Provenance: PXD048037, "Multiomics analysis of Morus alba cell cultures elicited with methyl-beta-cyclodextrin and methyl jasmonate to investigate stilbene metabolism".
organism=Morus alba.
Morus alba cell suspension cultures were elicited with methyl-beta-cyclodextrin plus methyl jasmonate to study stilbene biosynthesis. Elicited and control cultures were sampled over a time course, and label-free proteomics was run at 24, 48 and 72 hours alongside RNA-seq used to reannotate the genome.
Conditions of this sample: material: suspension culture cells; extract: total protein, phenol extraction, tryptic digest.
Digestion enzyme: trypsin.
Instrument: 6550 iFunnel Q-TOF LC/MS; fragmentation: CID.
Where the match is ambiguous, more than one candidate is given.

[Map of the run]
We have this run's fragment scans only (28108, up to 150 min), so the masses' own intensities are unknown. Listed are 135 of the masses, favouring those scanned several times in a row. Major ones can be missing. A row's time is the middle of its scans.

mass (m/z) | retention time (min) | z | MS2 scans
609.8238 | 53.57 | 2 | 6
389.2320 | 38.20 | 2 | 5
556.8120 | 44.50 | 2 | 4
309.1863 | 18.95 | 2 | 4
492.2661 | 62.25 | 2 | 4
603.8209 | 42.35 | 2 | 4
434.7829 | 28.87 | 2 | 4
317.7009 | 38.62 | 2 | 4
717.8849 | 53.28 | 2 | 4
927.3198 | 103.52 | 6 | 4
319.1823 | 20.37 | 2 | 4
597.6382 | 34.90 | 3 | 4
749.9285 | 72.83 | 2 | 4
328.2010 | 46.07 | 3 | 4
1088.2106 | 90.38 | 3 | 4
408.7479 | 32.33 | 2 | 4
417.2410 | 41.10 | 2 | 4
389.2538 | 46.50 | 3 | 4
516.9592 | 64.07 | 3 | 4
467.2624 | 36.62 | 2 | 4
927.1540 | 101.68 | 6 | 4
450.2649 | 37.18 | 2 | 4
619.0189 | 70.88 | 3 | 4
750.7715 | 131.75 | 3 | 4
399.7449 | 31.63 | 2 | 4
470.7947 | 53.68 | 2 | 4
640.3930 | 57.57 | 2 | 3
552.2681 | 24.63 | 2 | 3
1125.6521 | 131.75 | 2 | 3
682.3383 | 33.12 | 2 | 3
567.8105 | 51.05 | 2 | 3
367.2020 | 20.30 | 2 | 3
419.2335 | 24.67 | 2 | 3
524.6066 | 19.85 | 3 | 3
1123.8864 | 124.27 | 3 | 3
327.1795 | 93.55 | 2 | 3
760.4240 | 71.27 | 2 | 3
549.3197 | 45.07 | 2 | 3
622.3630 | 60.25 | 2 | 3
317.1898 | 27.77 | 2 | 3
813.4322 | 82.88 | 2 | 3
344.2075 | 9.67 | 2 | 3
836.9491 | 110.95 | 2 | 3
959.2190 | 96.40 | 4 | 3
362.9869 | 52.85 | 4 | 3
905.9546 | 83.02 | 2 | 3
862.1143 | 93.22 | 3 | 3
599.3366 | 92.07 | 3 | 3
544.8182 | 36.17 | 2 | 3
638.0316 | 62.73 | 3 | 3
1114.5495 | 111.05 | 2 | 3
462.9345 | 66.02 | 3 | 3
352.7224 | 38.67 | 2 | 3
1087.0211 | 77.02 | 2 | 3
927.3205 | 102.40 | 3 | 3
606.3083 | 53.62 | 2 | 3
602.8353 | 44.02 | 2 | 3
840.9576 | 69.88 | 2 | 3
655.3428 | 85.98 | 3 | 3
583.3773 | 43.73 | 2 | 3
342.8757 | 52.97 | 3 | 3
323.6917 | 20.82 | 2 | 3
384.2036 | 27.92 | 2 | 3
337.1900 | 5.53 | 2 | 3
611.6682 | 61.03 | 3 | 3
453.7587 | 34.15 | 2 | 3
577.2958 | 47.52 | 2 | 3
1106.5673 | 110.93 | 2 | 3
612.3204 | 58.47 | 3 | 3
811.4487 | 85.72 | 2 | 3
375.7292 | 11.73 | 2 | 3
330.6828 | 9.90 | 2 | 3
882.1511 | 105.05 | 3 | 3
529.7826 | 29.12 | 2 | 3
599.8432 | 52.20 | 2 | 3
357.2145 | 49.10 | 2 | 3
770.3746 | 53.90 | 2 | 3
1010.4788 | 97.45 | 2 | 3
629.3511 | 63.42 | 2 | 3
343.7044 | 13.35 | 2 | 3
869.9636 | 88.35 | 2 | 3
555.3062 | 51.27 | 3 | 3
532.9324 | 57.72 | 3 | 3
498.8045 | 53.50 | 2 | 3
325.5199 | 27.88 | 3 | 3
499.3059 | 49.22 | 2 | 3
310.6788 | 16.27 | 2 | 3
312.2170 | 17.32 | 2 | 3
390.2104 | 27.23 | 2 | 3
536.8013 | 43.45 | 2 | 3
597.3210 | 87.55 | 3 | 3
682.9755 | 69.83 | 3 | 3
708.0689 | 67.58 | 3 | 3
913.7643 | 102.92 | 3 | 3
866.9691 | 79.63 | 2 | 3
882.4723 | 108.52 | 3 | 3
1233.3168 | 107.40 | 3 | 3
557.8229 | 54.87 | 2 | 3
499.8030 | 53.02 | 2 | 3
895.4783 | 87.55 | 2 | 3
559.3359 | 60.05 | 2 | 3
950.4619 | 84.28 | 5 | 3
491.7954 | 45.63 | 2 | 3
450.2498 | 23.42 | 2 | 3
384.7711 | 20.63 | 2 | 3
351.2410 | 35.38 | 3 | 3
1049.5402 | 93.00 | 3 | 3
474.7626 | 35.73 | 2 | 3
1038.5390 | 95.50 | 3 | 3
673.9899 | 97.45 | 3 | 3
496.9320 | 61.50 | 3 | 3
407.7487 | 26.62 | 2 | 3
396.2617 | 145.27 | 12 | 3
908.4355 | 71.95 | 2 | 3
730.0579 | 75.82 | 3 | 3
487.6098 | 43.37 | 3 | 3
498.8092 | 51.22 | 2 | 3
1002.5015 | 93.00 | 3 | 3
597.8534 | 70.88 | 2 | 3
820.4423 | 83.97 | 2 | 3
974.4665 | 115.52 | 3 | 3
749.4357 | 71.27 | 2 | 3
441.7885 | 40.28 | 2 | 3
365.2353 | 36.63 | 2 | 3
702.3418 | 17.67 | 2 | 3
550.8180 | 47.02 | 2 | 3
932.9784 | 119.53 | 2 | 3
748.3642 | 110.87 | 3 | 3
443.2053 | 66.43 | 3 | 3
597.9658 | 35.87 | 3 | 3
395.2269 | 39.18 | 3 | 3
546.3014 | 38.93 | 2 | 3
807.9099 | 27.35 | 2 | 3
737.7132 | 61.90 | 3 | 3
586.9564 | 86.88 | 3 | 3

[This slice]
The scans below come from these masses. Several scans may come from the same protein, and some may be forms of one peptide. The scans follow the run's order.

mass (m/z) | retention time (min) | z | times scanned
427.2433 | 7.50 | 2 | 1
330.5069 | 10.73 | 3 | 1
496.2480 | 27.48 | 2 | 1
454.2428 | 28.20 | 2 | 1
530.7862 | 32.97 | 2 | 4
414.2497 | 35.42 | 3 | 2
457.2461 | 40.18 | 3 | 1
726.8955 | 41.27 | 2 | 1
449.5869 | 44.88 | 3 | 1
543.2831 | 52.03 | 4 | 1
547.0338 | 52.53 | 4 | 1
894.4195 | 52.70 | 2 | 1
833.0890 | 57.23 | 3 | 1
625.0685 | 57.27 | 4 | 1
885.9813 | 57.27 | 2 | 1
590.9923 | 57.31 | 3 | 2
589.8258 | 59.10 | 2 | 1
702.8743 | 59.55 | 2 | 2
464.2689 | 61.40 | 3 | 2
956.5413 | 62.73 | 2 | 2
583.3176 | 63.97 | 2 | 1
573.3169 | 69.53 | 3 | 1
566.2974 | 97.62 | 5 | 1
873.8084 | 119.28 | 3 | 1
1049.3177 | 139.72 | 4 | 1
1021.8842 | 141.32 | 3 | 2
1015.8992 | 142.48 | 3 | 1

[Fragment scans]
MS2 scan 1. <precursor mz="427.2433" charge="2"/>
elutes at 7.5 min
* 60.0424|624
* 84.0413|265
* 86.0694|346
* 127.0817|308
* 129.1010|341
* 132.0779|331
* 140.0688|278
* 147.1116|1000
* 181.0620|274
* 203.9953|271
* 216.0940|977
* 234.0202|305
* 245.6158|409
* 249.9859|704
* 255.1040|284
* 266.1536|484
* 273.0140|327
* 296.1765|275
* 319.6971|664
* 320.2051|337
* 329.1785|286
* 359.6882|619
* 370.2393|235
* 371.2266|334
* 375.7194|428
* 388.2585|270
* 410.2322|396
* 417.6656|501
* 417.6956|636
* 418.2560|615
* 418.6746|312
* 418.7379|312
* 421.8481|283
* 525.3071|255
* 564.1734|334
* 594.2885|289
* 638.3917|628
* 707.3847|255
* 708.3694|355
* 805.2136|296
Peaks accounted for: 147.1116 -> y1 +K | 388.2585 -> y3 +QL | 525.3071 -> y4 +H | 638.3917 -> y5 +I | 319.6971 -> y5++ | 216.0940 -> b2 +SQ | 329.1785 -> b3 +I | 594.2885 -> b5 +HQ | 707.3847 -> b6 +L | 129.1010 -> y1-H2O | 370.2393 -> y3-H2O | 371.2266 -> y3-NH3 | 418.7379 -> parent-NH3++ | 60.0424 -> imm S
Hits:
  SQIHQLK: 90%
From: NHP2-like protein 1 (L484_020742, W9QUF8, Morus notabilis)

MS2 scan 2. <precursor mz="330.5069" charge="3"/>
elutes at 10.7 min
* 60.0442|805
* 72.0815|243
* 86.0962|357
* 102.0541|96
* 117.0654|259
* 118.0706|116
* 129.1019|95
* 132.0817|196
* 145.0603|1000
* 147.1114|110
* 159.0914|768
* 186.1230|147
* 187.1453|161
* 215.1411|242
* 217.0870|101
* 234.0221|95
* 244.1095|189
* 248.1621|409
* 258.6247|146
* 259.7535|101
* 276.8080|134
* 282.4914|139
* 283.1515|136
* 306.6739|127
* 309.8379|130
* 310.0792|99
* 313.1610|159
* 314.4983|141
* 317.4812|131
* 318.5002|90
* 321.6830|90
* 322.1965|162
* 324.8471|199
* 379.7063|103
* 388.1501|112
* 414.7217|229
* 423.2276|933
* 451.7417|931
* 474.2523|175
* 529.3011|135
Peaks accounted for: 147.1114 -> y1 +K | 248.1621 -> y2 +T | 474.2523 -> y4 +PE | 423.2276 -> y7++ +WGK | 451.7417 -> y8++ +G | 145.0603 -> b2 +SG | 129.1019 -> y1-H2O | 414.7217 -> y7-NH3++ | 60.0442 -> a1 | 117.0654 -> a2 | 186.1230 -> GK internal | 244.1095 -> GW internal | 102.0541 -> imm E | 159.0914 -> imm W
Hits:
  SGWGKPETK: 98%
From: L-ascorbate peroxidase (L484_013363, W9QYX9, Morus notabilis)

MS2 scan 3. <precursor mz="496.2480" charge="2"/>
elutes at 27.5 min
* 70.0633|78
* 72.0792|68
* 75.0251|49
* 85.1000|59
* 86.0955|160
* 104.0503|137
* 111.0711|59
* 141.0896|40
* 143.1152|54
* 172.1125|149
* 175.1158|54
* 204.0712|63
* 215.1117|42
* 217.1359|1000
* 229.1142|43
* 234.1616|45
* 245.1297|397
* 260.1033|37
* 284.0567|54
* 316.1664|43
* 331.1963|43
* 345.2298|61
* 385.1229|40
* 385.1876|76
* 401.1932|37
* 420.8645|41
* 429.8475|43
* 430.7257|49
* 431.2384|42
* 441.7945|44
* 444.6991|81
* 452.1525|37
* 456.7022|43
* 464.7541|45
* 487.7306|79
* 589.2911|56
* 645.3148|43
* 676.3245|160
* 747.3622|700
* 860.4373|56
Peaks accounted for: 175.1158 -> y1 +R | 345.2298 -> y3 +IG | 589.2911 -> y5 +ED | 676.3245 -> y6 +S | 747.3622 -> y7 +A | 860.4373 -> y8 +I | 430.7257 -> y8++ | 245.1297 -> b2 +MI | 316.1664 -> b3 +A | 215.1117 -> y2-NH3 | 385.1876 -> b4-H2O | 217.1359 -> a2 | 487.7306 -> parent-NH3++ | 86.0955 -> imm L/I | 104.0503 -> imm M
Hits:
  MIASEDIGR: 99%
From: Complex III subunit II (L484_026297, W9RH22, Morus notabilis)

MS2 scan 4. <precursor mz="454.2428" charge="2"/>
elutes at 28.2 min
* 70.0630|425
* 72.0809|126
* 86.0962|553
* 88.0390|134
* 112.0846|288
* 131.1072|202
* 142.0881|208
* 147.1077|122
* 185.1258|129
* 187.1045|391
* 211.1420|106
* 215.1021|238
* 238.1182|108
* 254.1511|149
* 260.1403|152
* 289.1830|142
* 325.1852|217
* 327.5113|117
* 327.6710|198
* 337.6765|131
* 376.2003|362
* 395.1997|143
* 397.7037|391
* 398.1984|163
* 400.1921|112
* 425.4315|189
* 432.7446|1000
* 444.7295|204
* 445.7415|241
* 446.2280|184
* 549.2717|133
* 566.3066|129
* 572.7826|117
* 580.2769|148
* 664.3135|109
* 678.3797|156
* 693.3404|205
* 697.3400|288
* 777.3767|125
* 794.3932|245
Peaks accounted for: 395.1997 -> y3 +YGR | 566.3066 -> y4 +K(carb) | 697.3400 -> y5 +M | 794.3932 -> y6 +P | 397.7037 -> y6++ | 211.1420 -> b2 +LP | 549.2717 -> y4-NH3 | 777.3767 -> y6-NH3 | 70.0630 -> imm P | 86.0962 -> imm L/I | 112.0846 -> imm R-NH3
Hits:
  LPMK(carb)YGR: 90%
From: L-ascorbate peroxidase (L484_013363, W9QYX9, Morus notabilis)

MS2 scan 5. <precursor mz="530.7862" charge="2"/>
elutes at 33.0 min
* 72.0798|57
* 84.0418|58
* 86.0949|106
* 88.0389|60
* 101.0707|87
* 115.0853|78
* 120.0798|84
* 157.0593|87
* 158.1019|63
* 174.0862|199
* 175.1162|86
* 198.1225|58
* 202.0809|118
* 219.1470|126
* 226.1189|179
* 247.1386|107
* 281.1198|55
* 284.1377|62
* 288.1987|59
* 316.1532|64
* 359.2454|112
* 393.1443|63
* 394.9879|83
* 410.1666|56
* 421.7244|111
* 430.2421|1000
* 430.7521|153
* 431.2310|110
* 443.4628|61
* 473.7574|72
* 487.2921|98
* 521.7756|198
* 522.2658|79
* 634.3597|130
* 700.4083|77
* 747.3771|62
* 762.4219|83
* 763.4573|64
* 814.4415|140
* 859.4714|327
Peaks accounted for: 175.1162 -> y1 +R | 288.1987 -> y2 +L | 359.2454 -> y3 +A | 487.2921 -> y4 +Q | 634.3597 -> y5 +F | 762.4219 -> y6 +Q | 859.4714 -> y7 +P | 430.2421 -> y7++ | 473.7574 -> y8++ +S | 202.0809 -> b2 +NS | 421.7244 -> y7-NH3++ | 281.1198 -> b3-H2O | 410.1666 -> b4-NH3 | 174.0862 -> a2 | 521.7756 -> parent-H2O++ | 522.2658 -> parent-NH3++ | 198.1225 -> PQ-CO internal | 226.1189 -> PQ internal | 86.0949 -> imm L/I | 101.0707 -> imm Q | 120.0798 -> imm F
Hits:
  NSPQFQALR: 90%
From: a variant or close relative of Ubiquitin receptor RAD23 (L484_008644, W9SB85, Morus notabilis)

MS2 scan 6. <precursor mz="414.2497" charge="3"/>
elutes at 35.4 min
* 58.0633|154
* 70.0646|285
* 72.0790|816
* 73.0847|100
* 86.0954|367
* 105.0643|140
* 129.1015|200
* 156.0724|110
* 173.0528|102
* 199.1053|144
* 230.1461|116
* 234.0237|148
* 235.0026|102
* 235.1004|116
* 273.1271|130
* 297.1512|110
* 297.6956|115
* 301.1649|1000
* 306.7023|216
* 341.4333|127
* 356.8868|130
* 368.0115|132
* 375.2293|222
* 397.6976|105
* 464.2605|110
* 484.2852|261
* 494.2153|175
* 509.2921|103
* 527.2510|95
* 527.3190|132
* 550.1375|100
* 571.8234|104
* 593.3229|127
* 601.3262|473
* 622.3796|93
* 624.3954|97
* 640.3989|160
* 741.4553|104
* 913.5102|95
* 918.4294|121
Peaks accounted for: 375.2293 -> y3 +SIR | 601.3262 -> y5 +PE | 301.1649 -> y5++ | 527.3190 -> b5 | 640.3989 -> b6 +I | 622.3796 -> b6-H2O | 199.1053 -> PT internal | 230.1461 -> TK internal | 70.0646 -> imm P | 72.0790 -> imm V | 86.0954 -> imm L/I
Hits:
  VTKPTIPESIR: 75%
  other: 25%
From: Band 7 domain-containing protein (L484_026416, W9QNV7, Morus notabilis), if the peptide is right

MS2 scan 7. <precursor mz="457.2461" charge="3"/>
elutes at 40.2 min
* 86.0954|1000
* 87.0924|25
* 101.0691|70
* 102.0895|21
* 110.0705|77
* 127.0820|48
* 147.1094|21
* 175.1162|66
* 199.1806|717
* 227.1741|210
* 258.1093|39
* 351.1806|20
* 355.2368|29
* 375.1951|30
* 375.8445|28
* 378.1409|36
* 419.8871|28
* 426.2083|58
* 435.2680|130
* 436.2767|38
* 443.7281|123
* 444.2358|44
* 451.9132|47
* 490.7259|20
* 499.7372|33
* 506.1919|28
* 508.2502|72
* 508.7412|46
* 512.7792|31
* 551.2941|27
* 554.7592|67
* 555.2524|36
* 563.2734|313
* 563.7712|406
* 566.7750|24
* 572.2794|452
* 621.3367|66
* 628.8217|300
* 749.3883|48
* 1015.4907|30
Peaks accounted for: 175.1162 -> y1 +R | 435.2680 -> y3 +FL | 443.7281 -> y7++ | 1015.4907 -> y8 +E | 508.2502 -> y8++ | 572.2794 -> y9++ +Q | 628.8217 -> y10++ +I | 227.1741 -> b2 +LI | 355.2368 -> b3 +Q | 621.3367 -> b5 +EH | 749.3883 -> b6 +Q | 375.1951 -> b6++ | 499.7372 -> y8-NH3++ | 563.2734 -> y9-H2O++ | 563.7712 -> y9-NH3++ | 199.1806 -> a2 | 258.1093 -> QE internal | 86.0954 -> imm L/I | 101.0691 -> imm Q | 110.0705 -> imm H
Hits:
  LIQEHQADFLR: 99%
From: Ubiquitin receptor RAD23 (L484_008644, W9SB85, Morus notabilis)

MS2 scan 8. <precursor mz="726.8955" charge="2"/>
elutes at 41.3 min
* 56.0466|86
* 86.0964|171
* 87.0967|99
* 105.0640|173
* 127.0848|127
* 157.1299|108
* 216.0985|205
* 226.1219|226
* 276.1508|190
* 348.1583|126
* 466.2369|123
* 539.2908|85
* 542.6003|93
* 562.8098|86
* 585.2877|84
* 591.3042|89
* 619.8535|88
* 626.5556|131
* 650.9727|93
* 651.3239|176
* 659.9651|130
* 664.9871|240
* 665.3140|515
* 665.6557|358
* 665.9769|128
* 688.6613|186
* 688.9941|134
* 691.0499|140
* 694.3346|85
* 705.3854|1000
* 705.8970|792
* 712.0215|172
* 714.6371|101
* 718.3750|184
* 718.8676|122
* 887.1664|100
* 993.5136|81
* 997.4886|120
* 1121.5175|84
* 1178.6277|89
Peaks accounted for: 276.1508 -> y2 +EK | 562.8098 -> y9++ | 216.0985 -> b2 +SQ | 466.2369 -> b4 +IH | 993.5136 -> b8 | 718.3750 -> parent-NH3++ | 86.0964 -> imm L/I
Hits:
  SQIHQLK(carb)DAIEK: 35%
  other: 65%
From: NHP2-like protein 1 (L484_020742, W9QUF8, Morus notabilis), if the peptide is right

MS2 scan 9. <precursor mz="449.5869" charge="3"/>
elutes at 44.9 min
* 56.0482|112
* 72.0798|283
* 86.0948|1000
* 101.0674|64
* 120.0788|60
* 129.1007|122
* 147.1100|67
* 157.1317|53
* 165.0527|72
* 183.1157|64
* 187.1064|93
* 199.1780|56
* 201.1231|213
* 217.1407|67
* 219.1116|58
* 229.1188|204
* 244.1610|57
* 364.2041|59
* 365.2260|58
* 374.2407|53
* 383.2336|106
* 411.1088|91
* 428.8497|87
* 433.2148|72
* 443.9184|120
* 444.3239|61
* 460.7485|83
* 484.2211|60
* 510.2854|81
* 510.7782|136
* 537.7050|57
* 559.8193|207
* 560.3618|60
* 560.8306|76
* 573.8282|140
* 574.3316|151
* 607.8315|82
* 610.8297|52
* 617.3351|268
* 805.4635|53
Peaks accounted for: 147.1100 -> y1 +K | 383.2336 -> y3 +HV | 805.4635 -> y7 | 510.2854 -> y9++ +DV | 559.8193 -> y10++ +V | 617.3351 -> y11++ +D | 229.1188 -> b2 +LD | 129.1007 -> y1-H2O | 201.1231 -> a2 | 443.9184 -> parent-NH3+++ | 72.0798 -> imm V | 86.0948 -> imm L/I
Hits:
  LDVDVATHIHVK: 99%
From: ACT domain-containing protein ACR (L484_018358, W9QRG0, Morus notabilis)

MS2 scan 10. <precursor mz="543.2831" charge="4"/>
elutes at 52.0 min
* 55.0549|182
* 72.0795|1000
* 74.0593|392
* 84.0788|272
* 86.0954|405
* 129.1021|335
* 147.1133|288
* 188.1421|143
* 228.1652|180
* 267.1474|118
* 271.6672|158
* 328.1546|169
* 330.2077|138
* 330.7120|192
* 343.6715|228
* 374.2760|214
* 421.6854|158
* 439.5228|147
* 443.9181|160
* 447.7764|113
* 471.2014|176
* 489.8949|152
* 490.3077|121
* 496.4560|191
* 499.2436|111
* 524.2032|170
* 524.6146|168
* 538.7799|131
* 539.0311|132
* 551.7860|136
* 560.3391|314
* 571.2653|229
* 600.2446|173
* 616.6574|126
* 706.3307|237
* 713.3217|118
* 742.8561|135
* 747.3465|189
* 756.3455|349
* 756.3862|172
Peaks accounted for: 147.1133 -> y1 +K | 74.0593 -> y1++ | 374.2760 -> y3 +VK | 560.3391 -> y5 +AD | 330.2077 -> y6++ +V | 471.2014 -> b4 | 600.2446 -> b5 +E | 713.3217 -> b6 +I | 421.6854 -> b7++ +E | 756.3455 -> b13++ | 129.1021 -> y1-H2O | 271.6672 -> y5-H2O++ | 747.3465 -> b13-H2O++ | 538.7799 -> parent-H2O++++ | 539.0311 -> parent-NH3++++ | 72.0795 -> imm V | 86.0954 -> imm L/I
Hits:
  (fo)-GTHFEIEVKPEDTVADVKK: 35%
  other: 65%
From: Ubiquitin receptor RAD23 (L484_008644, W9SB85, Morus notabilis), if the peptide is right

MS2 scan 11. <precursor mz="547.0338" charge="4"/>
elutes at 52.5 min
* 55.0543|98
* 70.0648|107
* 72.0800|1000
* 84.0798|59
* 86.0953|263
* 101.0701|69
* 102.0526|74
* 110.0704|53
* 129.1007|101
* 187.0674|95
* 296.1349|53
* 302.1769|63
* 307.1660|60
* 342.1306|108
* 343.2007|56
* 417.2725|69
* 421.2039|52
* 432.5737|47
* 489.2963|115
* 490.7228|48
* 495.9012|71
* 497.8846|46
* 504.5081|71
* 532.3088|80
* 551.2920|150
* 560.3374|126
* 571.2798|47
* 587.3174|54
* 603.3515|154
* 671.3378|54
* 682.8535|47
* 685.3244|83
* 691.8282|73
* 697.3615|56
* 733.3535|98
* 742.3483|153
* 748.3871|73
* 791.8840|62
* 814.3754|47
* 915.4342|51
Peaks accounted for: 532.3088 -> y4 | 603.3515 -> y5 +A | 302.1769 -> y5++ | 296.1349 -> b3 +GTH | 685.3244 -> b6 +FEI | 814.3754 -> b7 +E | 691.8282 -> b12++ | 742.3483 -> b13++ +T | 791.8840 -> b14++ +V | 129.1007 -> y1-H2O | 343.2007 -> y6-NH3++ | 733.3535 -> b13-H2O++ | 342.1306 -> PED internal | 70.0648 -> imm P | 72.0800 -> imm V | 84.0798 -> imm K-NH3 | 86.0953 -> imm L/I | 110.0704 -> imm H
Hits:
  GTHFEIEVKPEDTVADVK(carb)K: 30%
  other: 70%
From: Ubiquitin receptor RAD23 (L484_008644, W9SB85, Morus notabilis), if the peptide is right

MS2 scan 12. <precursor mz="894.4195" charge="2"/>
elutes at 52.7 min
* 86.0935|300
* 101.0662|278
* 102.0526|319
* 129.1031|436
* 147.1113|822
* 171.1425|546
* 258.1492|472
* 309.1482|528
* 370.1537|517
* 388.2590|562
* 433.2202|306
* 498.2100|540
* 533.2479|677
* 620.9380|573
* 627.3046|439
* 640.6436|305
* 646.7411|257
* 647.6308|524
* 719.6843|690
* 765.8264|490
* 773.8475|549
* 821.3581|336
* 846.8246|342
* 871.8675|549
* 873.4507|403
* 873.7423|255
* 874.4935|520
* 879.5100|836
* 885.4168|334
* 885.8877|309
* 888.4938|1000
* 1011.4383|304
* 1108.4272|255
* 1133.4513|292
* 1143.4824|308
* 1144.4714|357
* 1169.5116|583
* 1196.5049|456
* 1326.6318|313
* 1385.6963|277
Peaks accounted for: 147.1113 -> y1 +K | 873.4507 -> y7 | 1143.4824 -> b10 | 129.1031 -> y1-H2O | 258.1492 -> y2-NH3 | 885.4168 -> parent-H2O++ | 86.0935 -> imm L/I
Hits:
  LEGVESYDIDIEQQK with a sodium ion in place of a proton (+21.982 Da); the site is not settled: 25%
  other: 75%
From: Copper transport protein ATOX1 (L484_018316, W9QGD7, Morus notabilis), if the peptide is right

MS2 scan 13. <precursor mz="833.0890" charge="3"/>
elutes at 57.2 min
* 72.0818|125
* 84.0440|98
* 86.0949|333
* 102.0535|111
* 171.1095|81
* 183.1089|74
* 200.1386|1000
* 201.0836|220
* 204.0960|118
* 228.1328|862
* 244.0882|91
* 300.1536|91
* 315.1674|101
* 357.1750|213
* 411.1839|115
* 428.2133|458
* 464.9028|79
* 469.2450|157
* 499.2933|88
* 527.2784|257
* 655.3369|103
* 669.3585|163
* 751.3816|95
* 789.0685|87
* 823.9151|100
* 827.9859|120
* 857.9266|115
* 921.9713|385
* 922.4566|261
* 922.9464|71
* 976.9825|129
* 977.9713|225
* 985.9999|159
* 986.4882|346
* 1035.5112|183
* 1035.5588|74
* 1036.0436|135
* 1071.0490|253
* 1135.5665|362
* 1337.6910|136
Peaks accounted for: 469.2450 -> y4 | 1337.6910 -> y12 | 669.3585 -> y12++ | 857.9266 -> y15++ +DVY | 921.9713 -> y17++ +GA | 985.9999 -> y18++ +Q | 1035.5112 -> y19++ +V | 1071.0490 -> y20++ +A | 1135.5665 -> y21++ +E | 228.1328 -> b2 +NI | 357.1750 -> b3 +E | 428.2133 -> b4 +A | 527.2784 -> b5 +V | 655.3369 -> b6 +Q | 315.1674 -> y3-NH3 | 976.9825 -> y18-H2O++ | 411.1839 -> b4-NH3 | 200.1386 -> a2 | 300.1536 -> EAV internal | 72.0818 -> imm V | 84.0440 -> imm E-H2O | 86.0949 -> imm L/I | 102.0535 -> imm E
Hits:
  NIEAVQGADVYPASQQMLIHQGK: 90%
From: Ubiquitin receptor RAD23 (L484_008644, W9SB85, Morus notabilis)

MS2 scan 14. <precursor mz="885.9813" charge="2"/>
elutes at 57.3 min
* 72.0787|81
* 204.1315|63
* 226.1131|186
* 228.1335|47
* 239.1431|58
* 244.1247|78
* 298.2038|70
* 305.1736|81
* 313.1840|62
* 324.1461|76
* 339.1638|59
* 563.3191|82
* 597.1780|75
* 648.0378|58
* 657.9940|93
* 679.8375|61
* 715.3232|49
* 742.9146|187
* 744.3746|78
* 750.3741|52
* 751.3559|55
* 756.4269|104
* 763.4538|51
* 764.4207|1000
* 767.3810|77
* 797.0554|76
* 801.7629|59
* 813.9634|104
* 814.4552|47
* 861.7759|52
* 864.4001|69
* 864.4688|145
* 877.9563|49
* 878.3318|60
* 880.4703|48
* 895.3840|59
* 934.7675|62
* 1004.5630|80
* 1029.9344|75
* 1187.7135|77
Peaks accounted for: 204.1315 -> y2 +GK | 305.1736 -> y3 +T | 563.3191 -> y5 +SK(carb) | 1004.5630 -> y9 | 764.4207 -> y14++ | 813.9634 -> y15++ +V | 244.1247 -> b3 +GSV | 767.3810 -> b8 | 880.4703 -> b9 +L | 226.1131 -> b3-H2O | 72.0787 -> imm V
Hits:
  GSVPPETVLQTVSK(carb)TGK: 35%
  other: 65%
From: Copper transport protein ATOX1 (L484_018316, W9QGD7, Morus notabilis), if the peptide is right

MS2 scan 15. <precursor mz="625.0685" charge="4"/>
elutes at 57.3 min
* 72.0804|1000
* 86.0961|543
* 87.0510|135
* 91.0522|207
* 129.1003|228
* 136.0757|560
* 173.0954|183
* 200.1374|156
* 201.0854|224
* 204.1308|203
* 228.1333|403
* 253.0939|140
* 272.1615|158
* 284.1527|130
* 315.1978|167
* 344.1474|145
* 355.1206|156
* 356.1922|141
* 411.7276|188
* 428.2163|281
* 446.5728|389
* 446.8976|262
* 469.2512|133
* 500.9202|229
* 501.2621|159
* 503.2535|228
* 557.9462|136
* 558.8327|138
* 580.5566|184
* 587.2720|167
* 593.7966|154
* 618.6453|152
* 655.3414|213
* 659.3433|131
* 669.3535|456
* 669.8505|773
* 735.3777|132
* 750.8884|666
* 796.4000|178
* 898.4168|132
The same neutral mass as scan 13, at another charge and at about the same time. Recurring here: that scan's b2, b4, b6, y4 and y12++.
Peaks accounted for: 204.1308 -> y2 +GK | 469.2512 -> y4 +HQ | 669.3535 -> y12++ | 446.5728 -> y12+++ | 750.8884 -> y13++ +Y | 500.9202 -> y13+++ | 228.1333 -> b2 +NI | 428.2163 -> b4 +EA | 655.3414 -> b6 +VQ | 898.4168 -> b9 +GAD | 200.1374 -> a2 | 201.0854 -> EA internal | 356.1922 -> AVQG internal | 72.0804 -> imm V | 86.0961 -> imm L/I | 136.0757 -> imm Y
Hits:
  NIEAVQGADVYPASQQMLIHQGK: 90%
From: Ubiquitin receptor RAD23 (L484_008644, W9SB85, Morus notabilis)

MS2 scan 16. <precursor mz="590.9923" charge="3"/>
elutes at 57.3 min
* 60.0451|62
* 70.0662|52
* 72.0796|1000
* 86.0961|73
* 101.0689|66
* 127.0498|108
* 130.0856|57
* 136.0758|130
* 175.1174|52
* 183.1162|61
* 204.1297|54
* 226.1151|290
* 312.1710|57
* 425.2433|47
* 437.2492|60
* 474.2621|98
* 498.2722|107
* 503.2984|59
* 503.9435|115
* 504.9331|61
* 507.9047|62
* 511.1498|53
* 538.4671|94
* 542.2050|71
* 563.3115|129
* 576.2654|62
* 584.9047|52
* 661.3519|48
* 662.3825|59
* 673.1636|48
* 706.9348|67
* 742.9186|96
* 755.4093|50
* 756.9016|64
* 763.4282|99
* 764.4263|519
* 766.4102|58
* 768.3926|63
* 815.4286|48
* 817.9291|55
Peaks accounted for: 563.3115 -> y5 | 662.3825 -> y6 +V | 763.4282 -> y7 +T | 764.4263 -> y14++ | 130.0856 -> y1-NH3 | 437.2492 -> y8-H2O++ | 755.4093 -> y14-H2O++ | 127.0498 -> b2-H2O | 226.1151 -> b3-H2O | 60.0451 -> imm S | 70.0662 -> imm P | 72.0796 -> imm V | 86.0961 -> imm L/I
Hits:
  GSVPPETVLQTVSK(carb)TGK: 20%
  GSVPPETVLQTVSKTGK(carb): 15%
  other: 65%
From: Copper transport protein ATOX1 (L484_018316, W9QGD7, Morus notabilis), if the peptide is right

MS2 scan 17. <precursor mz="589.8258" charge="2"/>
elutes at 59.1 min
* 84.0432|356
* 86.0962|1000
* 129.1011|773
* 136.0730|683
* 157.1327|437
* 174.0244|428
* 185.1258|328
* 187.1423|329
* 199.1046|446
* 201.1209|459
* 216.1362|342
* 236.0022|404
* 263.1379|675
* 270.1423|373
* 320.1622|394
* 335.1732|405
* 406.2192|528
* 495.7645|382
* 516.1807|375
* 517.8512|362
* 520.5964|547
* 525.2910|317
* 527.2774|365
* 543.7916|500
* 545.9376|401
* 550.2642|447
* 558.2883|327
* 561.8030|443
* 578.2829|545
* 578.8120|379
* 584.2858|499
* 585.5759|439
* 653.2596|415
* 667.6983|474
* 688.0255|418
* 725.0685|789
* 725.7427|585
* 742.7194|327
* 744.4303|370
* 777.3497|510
Peaks accounted for: no ion series assigned
Hits: no confident match

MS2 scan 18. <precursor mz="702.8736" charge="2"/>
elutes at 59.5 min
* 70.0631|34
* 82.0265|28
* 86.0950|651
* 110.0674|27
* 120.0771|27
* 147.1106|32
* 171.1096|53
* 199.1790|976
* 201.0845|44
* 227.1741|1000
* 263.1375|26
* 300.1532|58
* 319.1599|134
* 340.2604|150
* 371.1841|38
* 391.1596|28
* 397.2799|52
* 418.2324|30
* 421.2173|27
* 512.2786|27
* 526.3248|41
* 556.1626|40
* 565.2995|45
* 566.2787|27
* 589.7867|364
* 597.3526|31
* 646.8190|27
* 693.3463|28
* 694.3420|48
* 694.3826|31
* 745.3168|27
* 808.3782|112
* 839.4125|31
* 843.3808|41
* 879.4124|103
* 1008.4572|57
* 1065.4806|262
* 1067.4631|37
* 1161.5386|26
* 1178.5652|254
Peaks accounted for: no ion series assigned
Hits: unidentified

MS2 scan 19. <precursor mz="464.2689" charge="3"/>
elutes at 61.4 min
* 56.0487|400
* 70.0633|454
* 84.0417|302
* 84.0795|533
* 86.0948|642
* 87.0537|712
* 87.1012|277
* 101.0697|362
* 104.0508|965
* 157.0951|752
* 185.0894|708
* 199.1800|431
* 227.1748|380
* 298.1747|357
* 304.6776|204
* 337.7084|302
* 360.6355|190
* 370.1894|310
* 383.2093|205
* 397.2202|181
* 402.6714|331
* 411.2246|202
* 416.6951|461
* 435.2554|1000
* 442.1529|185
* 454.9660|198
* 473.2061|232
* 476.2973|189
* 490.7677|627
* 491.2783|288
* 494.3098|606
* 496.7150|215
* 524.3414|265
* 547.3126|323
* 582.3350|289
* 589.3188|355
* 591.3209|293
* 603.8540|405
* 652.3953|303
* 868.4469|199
Peaks accounted for: 494.3098 -> y4 | 304.6776 -> y5++ +N | 490.7677 -> y8++ +LQM | 547.3126 -> y9++ +L | 603.8540 -> y10++ +L | 435.2554 -> y11+++ +P | 185.0894 -> b2 +SP | 298.1747 -> b3 +L | 524.3414 -> b5 +LL | 652.3953 -> b6 +Q | 476.2973 -> y4-H2O | 591.3209 -> y5-NH3 | 157.0951 -> a2 | 199.1800 -> LL-CO internal | 227.1748 -> LL internal | 70.0633 -> imm P | 84.0795 -> imm K-NH3 | 86.0948 -> imm L/I | 87.0537 -> imm N | 101.0697 -> imm Q | 104.0508 -> imm M
Hits:
  SPLLLQMNPIHK: 99%
From: Glutathione S-transferase (L484_002960, W9RU43, Morus notabilis)

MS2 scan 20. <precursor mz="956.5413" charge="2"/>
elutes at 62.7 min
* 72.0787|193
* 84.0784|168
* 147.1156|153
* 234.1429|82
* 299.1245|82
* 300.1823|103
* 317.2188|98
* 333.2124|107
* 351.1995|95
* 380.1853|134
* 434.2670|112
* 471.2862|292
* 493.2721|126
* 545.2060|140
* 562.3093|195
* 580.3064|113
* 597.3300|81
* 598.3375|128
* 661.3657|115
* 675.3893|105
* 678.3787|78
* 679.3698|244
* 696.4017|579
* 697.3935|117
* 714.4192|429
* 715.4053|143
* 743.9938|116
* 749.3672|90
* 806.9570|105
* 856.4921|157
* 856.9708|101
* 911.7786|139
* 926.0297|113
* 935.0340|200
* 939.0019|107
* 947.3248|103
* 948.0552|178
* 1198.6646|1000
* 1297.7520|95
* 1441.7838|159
Peaks accounted for: 147.1156 -> y1 +K | 234.1429 -> y2 +S | 333.2124 -> y3 +V | 434.2670 -> y4 +T | 562.3093 -> y5 +Q | 1198.6646 -> y11 | 1297.7520 -> y12 +V | 1441.7838 -> y14 +GS | 806.9570 -> y15++ +K(carb) | 856.4921 -> y16++ +V | 471.2862 -> b4 | 714.4192 -> b7 +GSV | 597.3300 -> b6-H2O | 696.4017 -> b7-H2O | 697.3935 -> b7-NH3 | 72.0787 -> imm V
Hits:
  VTVK(carb)GSVPPETVLQTVSK: 65%
  (carb)-VTVKGSVPPETVLQTVSK: 25%
From: Copper transport protein ATOX1 (L484_018316, W9QGD7, Morus notabilis)

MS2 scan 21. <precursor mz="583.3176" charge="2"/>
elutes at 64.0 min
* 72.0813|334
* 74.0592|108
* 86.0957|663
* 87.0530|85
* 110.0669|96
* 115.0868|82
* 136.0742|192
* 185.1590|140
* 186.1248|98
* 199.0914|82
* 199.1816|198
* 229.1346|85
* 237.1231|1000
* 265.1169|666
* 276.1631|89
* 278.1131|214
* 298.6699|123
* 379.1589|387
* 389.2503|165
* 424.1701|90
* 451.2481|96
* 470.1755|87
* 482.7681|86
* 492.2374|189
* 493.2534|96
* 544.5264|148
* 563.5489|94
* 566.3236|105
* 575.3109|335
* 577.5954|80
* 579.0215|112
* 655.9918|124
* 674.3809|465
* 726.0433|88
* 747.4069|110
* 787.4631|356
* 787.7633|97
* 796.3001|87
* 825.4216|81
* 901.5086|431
Peaks accounted for: 276.1631 -> y2 +TR | 389.2503 -> y3 +L | 575.3109 -> y5 +DA | 674.3809 -> y6 +V | 787.4631 -> y7 +L | 901.5086 -> y8 +N | 265.1169 -> b2 +TY | 379.1589 -> b3 +N | 492.2374 -> b4 +L | 74.0592 -> a1 | 237.1231 -> a2 | 278.1131 -> YN internal | 72.0813 -> imm V | 86.0957 -> imm L/I | 136.0742 -> imm Y
Hits:
  TYNLVDALTR: 99%
From: L-ascorbate oxidase-like protein (L484_013221, W9SSL4, Morus notabilis)

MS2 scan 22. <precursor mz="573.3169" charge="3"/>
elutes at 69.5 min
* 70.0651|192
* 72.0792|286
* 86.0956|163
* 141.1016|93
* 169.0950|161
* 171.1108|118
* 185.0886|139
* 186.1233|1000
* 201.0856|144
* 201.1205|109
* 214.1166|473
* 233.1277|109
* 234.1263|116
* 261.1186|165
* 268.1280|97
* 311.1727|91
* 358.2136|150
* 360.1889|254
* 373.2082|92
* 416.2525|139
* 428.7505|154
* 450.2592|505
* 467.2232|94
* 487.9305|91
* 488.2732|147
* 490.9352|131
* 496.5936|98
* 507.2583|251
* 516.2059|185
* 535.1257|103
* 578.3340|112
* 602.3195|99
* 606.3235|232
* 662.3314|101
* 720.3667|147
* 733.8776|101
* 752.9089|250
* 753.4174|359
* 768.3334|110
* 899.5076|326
Peaks accounted for: 358.2136 -> y6++ | 899.5076 -> y8 +PS | 450.2592 -> y8++ | 752.9089 -> y13++ | 214.1166 -> b2 +NV | 311.1727 -> b3 +P | 720.3667 -> b6 +YVF | 186.1233 -> a2 | 171.1108 -> LG internal | 360.1889 -> VPY internal | 507.2583 -> PYVF internal | 606.3235 -> PYVFV internal | 70.0651 -> imm P | 72.0792 -> imm V | 86.0956 -> imm L/I | 753.4174 -> y13++ M+1
Hits:
  NVPYVFVPSK(carb)QALGR: 30%
  other: 70%
From: NHP2-like protein 1 (L484_020742, W9QUF8, Morus notabilis), if the peptide is right

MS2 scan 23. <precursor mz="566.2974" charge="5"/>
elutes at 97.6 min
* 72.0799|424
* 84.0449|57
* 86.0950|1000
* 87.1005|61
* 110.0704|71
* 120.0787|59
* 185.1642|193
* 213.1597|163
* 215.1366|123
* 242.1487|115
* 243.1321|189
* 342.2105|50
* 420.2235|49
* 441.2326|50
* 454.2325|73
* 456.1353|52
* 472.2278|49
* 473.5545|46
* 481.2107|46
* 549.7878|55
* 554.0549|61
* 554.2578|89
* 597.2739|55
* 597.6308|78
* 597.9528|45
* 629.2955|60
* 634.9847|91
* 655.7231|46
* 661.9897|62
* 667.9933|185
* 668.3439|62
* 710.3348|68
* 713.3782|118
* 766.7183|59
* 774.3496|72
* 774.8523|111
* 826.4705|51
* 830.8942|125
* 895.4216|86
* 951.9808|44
Peaks accounted for: 420.2235 -> y4 | 473.5545 -> y13+++ | 774.3496 -> y14++ +E | 830.8942 -> y15++ +I | 554.2578 -> y15+++ | 895.4216 -> y16++ +E | 597.2739 -> y16+++ | 634.9847 -> y17+++ +L | 667.9933 -> y18+++ +V | 242.1487 -> b2 +LQ | 713.3782 -> b7 | 826.4705 -> b8 +I | 185.1642 -> IV-CO internal | 213.1597 -> IV internal | 215.1366 -> LE-CO internal | 243.1321 -> LE internal | 72.0799 -> imm V | 84.0449 -> imm E-H2O | 86.0950 -> imm L/I | 110.0704 -> imm H | 774.8523 -> y14++ M+1
Hits:
  LQSALEAIVLEIEDVSHQHASHAAMK: 90%
From: SufE-like protein (L484_019978, W9RJP0, Morus notabilis)

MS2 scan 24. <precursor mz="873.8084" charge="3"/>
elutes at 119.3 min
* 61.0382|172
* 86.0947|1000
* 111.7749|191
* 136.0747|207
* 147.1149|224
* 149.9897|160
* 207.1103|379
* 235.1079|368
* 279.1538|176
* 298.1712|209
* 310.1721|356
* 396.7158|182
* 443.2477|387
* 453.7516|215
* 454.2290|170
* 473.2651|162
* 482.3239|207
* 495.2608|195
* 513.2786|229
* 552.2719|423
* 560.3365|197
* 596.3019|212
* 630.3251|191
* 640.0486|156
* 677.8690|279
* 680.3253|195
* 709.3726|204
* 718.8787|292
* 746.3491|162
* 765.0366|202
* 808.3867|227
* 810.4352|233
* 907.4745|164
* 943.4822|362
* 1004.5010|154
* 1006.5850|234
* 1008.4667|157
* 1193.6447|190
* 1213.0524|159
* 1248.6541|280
Peaks accounted for: 147.1149 -> y1 +K | 310.1721 -> y2 +Y | 495.2608 -> y4 +AN | 552.2719 -> y5 +G | 680.3253 -> y6 +Q | 808.3867 -> y7 +Q | 907.4745 -> y8 +V | 454.2290 -> y8++ | 1248.6541 -> y11 +LDL | 235.1079 -> b2 +AY | 943.4822 -> b9 | 207.1103 -> a2 | 443.2477 -> TILD internal | 596.3019 -> PLADAQ internal | 86.0947 -> imm L/I | 136.0747 -> imm Y
Hits:
  AYPLADAQLTITILDLVQQGANYK: 90%
From: a variant or close relative of NHP2-like protein 1 (L484_020742, W9QUF8, Morus notabilis)

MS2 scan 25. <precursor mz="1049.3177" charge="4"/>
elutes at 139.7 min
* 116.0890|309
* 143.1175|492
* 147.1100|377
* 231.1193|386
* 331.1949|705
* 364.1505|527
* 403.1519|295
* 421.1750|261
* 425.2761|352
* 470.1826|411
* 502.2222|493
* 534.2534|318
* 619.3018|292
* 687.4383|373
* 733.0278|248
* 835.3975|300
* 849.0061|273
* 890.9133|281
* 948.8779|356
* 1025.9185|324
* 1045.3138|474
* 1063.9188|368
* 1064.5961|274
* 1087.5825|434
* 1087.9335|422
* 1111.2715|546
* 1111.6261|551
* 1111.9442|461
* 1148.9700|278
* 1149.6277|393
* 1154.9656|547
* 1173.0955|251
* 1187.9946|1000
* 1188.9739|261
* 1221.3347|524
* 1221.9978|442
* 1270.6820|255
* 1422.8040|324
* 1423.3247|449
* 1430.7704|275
Peaks accounted for: 147.1100 -> y1 +K | 331.1949 -> y3 +PS | 1149.6277 -> y10 | 1422.8040 -> y25++ | 948.8779 -> y25+++ | 1063.9188 -> y28+++ +DTE | 1087.5825 -> y29+++ +A | 1111.2715 -> y30+++ +A | 1154.9656 -> y31+++ +M | 1187.9946 -> y32+++ +V | 534.2534 -> b5 | 143.1175 -> a2 | 364.1505 -> SEF internal
Hits:
  GISEFVVMAADTEPLEILLHLPLLAEDKNVPYVFVPSK: 90%
From: NHP2-like protein 1 (L484_020742, W9QUF8, Morus notabilis)

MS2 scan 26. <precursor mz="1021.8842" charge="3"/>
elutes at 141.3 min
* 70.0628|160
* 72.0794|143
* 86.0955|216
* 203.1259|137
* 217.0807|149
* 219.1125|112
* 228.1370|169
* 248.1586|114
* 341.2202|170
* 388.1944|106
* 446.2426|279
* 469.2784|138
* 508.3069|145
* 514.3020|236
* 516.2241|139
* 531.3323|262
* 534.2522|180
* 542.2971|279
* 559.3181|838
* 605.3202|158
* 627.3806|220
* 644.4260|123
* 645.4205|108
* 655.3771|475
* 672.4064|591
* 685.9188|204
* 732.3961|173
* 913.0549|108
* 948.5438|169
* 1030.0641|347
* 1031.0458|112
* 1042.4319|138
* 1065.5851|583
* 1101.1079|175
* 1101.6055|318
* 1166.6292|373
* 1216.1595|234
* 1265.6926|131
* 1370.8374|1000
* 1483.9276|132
Peaks accounted for: 1030.0641 -> y18++ | 1065.5851 -> y19++ +A | 1101.1079 -> y20++ +A | 1166.6292 -> y21++ +M | 1216.1595 -> y22++ +V | 1265.6926 -> y23++ +V | 534.2522 -> b5 | 732.3961 -> b7 +VV | 70.0628 -> imm P | 72.0794 -> imm V | 86.0955 -> imm L/I | 1101.6055 -> y20++ M+1
Hits:
  GISEFVVMAADTEPLEILLHLPLLAEDK: 60%
  other: 40%
From: NHP2-like protein 1 (L484_020742, W9QUF8, Morus notabilis), if the peptide is right

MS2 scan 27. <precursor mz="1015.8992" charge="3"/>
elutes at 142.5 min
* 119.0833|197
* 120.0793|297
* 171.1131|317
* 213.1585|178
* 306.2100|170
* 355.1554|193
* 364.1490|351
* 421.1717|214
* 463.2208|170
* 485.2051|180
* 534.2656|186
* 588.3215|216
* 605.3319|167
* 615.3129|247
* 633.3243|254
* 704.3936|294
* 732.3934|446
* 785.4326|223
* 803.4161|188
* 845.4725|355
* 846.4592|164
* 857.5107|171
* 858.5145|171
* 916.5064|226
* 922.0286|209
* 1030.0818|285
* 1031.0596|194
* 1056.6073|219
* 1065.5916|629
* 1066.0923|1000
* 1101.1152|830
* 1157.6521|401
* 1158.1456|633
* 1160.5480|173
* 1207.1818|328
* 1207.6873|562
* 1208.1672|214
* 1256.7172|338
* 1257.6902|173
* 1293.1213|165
Peaks accounted for: 785.4326 -> y7 | 857.5107 -> y15++ | 922.0286 -> y16++ +E | 1030.0818 -> y18++ +DT | 1065.5916 -> y19++ +A | 1101.1152 -> y20++ +A | 1157.6521 -> y21++ +L | 1207.1818 -> y22++ +V | 1256.7172 -> y23++ +V | 171.1131 -> b2 +GI | 534.2656 -> b5 +SEF | 633.3243 -> b6 +V | 732.3934 -> b7 +V | 845.4725 -> b8 +L | 916.5064 -> b9 +A | 615.3129 -> b6-H2O | 605.3319 -> a6 | 704.3936 -> a7 | 213.1585 -> VL internal | 364.1490 -> SEF internal | 463.2208 -> SEFV internal | 120.0793 -> imm F | 1066.0923 -> y19++ M+1 | 1158.1456 -> y21++ M+1 | 1207.6873 -> y22++ M+1
Hits:
  GISEFVVLAADTEPLEILLHLPLLAEDK: 90%
From: a variant or close relative of NHP2-like protein 1 (L484_020742, W9QUF8, Morus notabilis)

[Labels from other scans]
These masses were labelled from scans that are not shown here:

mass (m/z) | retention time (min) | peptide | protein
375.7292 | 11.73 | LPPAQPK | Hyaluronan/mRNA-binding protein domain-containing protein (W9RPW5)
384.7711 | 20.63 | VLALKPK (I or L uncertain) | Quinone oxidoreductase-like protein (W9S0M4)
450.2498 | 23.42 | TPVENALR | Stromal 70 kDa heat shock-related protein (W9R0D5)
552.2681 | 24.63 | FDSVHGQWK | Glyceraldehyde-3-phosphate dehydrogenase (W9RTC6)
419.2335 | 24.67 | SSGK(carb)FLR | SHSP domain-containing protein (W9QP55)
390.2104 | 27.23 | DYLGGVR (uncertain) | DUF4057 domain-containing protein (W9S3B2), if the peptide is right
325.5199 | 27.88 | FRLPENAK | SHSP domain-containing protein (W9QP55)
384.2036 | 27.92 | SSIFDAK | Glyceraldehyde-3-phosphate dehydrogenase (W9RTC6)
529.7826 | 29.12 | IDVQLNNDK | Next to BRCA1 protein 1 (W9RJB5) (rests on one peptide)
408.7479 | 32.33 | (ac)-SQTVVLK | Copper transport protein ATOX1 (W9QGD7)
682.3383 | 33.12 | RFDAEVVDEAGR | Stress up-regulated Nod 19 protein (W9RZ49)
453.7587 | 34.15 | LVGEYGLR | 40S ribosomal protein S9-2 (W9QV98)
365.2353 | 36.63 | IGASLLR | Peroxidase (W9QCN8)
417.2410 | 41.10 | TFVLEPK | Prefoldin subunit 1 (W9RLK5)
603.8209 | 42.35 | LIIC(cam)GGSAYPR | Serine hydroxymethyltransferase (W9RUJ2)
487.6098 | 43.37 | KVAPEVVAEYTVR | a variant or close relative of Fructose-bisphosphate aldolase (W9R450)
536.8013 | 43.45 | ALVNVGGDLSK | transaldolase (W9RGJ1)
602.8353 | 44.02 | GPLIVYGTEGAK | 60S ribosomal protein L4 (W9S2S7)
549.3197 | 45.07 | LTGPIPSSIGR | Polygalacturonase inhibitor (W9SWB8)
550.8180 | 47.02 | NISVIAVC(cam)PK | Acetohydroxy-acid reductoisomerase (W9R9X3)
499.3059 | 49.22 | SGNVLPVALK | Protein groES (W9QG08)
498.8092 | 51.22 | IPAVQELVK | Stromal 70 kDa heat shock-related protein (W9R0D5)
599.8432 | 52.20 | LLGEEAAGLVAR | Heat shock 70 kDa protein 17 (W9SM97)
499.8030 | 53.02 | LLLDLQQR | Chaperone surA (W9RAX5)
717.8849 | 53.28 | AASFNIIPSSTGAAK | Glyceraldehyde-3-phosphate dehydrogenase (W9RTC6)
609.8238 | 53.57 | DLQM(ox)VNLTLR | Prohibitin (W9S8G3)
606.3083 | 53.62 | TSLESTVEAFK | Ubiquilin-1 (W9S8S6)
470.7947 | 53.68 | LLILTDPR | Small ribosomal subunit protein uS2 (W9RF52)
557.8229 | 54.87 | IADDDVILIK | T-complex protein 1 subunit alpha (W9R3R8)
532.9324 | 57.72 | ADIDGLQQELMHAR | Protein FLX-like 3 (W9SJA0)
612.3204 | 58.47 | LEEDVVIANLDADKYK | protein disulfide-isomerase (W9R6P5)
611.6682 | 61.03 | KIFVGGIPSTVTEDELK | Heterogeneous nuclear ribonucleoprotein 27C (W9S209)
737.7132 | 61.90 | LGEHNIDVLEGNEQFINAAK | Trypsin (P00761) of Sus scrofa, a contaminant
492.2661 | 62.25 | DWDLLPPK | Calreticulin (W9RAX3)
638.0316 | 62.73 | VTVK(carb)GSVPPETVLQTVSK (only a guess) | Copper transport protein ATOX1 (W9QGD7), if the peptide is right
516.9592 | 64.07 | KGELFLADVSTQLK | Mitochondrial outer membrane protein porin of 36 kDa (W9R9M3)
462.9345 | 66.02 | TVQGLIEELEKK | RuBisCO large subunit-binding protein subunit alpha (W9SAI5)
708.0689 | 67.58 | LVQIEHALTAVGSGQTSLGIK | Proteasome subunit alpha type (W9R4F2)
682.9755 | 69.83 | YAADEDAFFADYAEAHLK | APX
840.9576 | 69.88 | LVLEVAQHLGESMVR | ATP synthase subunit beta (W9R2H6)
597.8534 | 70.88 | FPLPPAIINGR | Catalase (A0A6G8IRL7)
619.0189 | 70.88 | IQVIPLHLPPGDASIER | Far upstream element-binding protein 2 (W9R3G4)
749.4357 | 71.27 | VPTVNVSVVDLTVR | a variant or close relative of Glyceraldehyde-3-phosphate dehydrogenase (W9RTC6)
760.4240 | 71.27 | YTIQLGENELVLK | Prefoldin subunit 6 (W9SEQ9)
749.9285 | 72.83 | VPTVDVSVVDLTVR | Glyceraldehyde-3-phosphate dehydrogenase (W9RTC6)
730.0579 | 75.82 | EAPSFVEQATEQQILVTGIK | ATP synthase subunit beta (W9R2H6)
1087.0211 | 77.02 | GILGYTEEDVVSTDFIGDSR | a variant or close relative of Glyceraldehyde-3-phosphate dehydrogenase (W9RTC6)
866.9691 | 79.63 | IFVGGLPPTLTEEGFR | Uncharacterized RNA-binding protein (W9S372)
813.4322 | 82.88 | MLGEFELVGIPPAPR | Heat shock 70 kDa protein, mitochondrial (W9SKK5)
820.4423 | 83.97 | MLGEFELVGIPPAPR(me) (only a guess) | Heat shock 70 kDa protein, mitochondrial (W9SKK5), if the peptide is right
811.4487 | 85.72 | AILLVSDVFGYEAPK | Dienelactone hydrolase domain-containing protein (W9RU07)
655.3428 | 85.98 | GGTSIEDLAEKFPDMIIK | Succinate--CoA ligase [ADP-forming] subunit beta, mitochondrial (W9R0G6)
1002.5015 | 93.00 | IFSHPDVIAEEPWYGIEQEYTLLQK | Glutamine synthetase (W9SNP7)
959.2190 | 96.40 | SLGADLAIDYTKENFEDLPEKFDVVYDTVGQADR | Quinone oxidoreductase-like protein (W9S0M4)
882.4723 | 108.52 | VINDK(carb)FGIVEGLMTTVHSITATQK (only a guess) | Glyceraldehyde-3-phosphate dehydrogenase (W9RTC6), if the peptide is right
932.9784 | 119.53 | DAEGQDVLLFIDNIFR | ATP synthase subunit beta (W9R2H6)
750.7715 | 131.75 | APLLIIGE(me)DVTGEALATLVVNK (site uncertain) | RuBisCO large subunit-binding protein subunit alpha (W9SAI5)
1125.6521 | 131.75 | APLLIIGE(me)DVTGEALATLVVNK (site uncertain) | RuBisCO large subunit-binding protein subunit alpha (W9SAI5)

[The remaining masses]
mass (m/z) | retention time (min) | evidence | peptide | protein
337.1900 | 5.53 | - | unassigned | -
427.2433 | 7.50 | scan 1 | SQIHQLK | NHP2-like protein 1 (W9QUF8)
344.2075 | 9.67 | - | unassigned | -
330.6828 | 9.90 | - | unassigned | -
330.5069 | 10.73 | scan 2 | SGWGKPETK | L-ascorbate peroxidase (W9QYX9)
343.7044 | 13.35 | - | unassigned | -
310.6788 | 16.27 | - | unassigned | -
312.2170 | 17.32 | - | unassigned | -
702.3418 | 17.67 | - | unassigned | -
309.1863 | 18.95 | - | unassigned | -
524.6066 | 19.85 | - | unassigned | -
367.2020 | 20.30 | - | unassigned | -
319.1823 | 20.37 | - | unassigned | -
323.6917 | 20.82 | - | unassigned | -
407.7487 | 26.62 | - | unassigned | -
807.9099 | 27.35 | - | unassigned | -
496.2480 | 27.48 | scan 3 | MIASEDIGR | Complex III subunit II (W9RH22)
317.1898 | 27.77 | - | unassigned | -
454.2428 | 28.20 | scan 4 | LPMK(carb)YGR | L-ascorbate peroxidase (W9QYX9)
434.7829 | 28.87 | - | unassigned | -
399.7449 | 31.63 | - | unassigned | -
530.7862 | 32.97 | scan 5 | NSPQFQALR | a variant or close relative of Ubiquitin receptor RAD23 (W9SB85)
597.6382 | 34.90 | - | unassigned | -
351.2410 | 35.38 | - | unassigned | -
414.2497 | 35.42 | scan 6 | VTKPTIPESIR (uncertain) | Band 7 domain-containing protein (W9QNV7), if the peptide is right
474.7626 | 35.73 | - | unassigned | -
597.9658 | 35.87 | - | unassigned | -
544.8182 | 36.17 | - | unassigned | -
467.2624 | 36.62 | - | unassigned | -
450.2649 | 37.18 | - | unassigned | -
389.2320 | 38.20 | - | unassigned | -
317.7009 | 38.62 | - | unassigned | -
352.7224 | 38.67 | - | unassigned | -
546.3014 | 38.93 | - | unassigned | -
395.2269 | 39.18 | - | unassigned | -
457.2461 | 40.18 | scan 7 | LIQEHQADFLR | Ubiquitin receptor RAD23 (W9SB85)
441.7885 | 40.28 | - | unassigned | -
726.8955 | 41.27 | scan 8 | SQIHQLK(carb)DAIEK (only a guess) | NHP2-like protein 1 (W9QUF8), if the peptide is right
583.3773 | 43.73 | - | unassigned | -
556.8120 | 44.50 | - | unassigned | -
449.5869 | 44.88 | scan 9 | LDVDVATHIHVK | ACT domain-containing protein ACR (W9QRG0)
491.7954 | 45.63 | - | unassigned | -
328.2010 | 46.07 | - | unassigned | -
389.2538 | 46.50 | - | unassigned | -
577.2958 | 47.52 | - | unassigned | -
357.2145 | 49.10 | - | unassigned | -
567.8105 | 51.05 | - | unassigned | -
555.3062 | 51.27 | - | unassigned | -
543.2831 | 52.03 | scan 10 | (fo)-GTHFEIEVKPEDTVADVKK (only a guess) | Ubiquitin receptor RAD23 (W9SB85), if the peptide is right
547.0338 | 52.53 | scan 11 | GTHFEIEVKPEDTVADVK(carb)K (only a guess) | Ubiquitin receptor RAD23 (W9SB85), if the peptide is right
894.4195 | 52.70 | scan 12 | LEGVESYDIDIEQQK with a sodium ion in place of a proton (+21.982 Da) (unlocalised) (only a guess) | Copper transport protein ATOX1 (W9QGD7), if the peptide is right
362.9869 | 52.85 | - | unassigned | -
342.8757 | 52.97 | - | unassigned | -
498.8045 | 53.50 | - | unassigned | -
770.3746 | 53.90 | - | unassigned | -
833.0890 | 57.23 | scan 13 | NIEAVQGADVYPASQQMLIHQGK | Ubiquitin receptor RAD23 (W9SB85)
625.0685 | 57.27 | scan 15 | NIEAVQGADVYPASQQMLIHQGK | Ubiquitin receptor RAD23 (W9SB85)
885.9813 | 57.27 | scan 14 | GSVPPETVLQTVSK(carb)TGK (only a guess) | Copper transport protein ATOX1 (W9QGD7), if the peptide is right
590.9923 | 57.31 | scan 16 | GSVPPETVLQTVSK(carb)TGK (only a guess) | Copper transport protein ATOX1 (W9QGD7), if the peptide is right
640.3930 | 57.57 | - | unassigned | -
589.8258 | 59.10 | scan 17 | unassigned | -
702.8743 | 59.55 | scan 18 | unassigned | -
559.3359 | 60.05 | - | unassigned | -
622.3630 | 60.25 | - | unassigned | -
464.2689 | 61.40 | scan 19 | SPLLLQMNPIHK | Glutathione S-transferase (W9RU43)
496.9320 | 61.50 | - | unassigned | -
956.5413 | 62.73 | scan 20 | VTVK(carb)GSVPPETVLQTVSK (site uncertain) | Copper transport protein ATOX1 (W9QGD7)
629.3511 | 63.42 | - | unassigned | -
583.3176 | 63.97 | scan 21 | TYNLVDALTR | L-ascorbate oxidase-like protein (W9SSL4)
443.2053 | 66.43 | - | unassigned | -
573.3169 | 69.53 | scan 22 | NVPYVFVPSK(carb)QALGR (only a guess) | NHP2-like protein 1 (W9QUF8), if the peptide is right
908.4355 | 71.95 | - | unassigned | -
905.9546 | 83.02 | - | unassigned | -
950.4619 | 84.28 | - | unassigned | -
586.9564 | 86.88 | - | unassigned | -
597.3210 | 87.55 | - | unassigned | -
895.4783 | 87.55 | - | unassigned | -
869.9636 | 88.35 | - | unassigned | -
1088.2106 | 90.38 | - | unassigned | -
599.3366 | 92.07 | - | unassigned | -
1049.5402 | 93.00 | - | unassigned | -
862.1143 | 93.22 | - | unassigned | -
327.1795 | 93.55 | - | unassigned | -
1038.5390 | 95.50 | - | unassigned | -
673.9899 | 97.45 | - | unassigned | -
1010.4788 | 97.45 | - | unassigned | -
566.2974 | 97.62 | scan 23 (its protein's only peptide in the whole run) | LQSALEAIVLEIEDVSHQHASHAAMK | SufE-like protein (W9RJP0) (rests on one peptide)
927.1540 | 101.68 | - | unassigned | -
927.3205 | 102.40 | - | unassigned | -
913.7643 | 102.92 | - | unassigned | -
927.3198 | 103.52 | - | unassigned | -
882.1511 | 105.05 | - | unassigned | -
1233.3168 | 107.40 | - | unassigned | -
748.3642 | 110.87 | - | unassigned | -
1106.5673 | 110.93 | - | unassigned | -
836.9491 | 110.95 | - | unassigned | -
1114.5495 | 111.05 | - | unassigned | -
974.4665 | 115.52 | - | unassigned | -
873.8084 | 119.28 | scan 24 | AYPLADAQLTITILDLVQQGANYK | a variant or close relative of NHP2-like protein 1 (W9QUF8)
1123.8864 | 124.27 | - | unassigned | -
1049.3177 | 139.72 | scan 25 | GISEFVVMAADTEPLEILLHLPLLAEDKNVPYVFVPSK | NHP2-like protein 1 (W9QUF8)
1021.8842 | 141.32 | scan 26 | GISEFVVMAADTEPLEILLHLPLLAEDK (uncertain) | NHP2-like protein 1 (W9QUF8), if the peptide is right
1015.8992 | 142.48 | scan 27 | GISEFVVLAADTEPLEILLHLPLLAEDK | a variant or close relative of NHP2-like protein 1 (W9QUF8)
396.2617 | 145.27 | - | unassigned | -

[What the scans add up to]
- Scans 1, 24, 25 and 27: 4 peptides of NHP2-like protein 1 (L484_020742, W9QUF8, Morus notabilis) or of its close relatives. Scans 8, 22 and 26 may belong here too.
- Scans 2 and 4: 2 peptides of L-ascorbate peroxidase (L484_013363, W9QYX9, Morus notabilis). These scans cover residues 185-191 and 249-257 of its 420 residues.
- Scans 5, 7, 13 and 15: 3 peptides of Ubiquitin receptor RAD23 (L484_008644, W9SB85, Morus notabilis) or of its close relatives. Scans 10 and 11 may belong here too.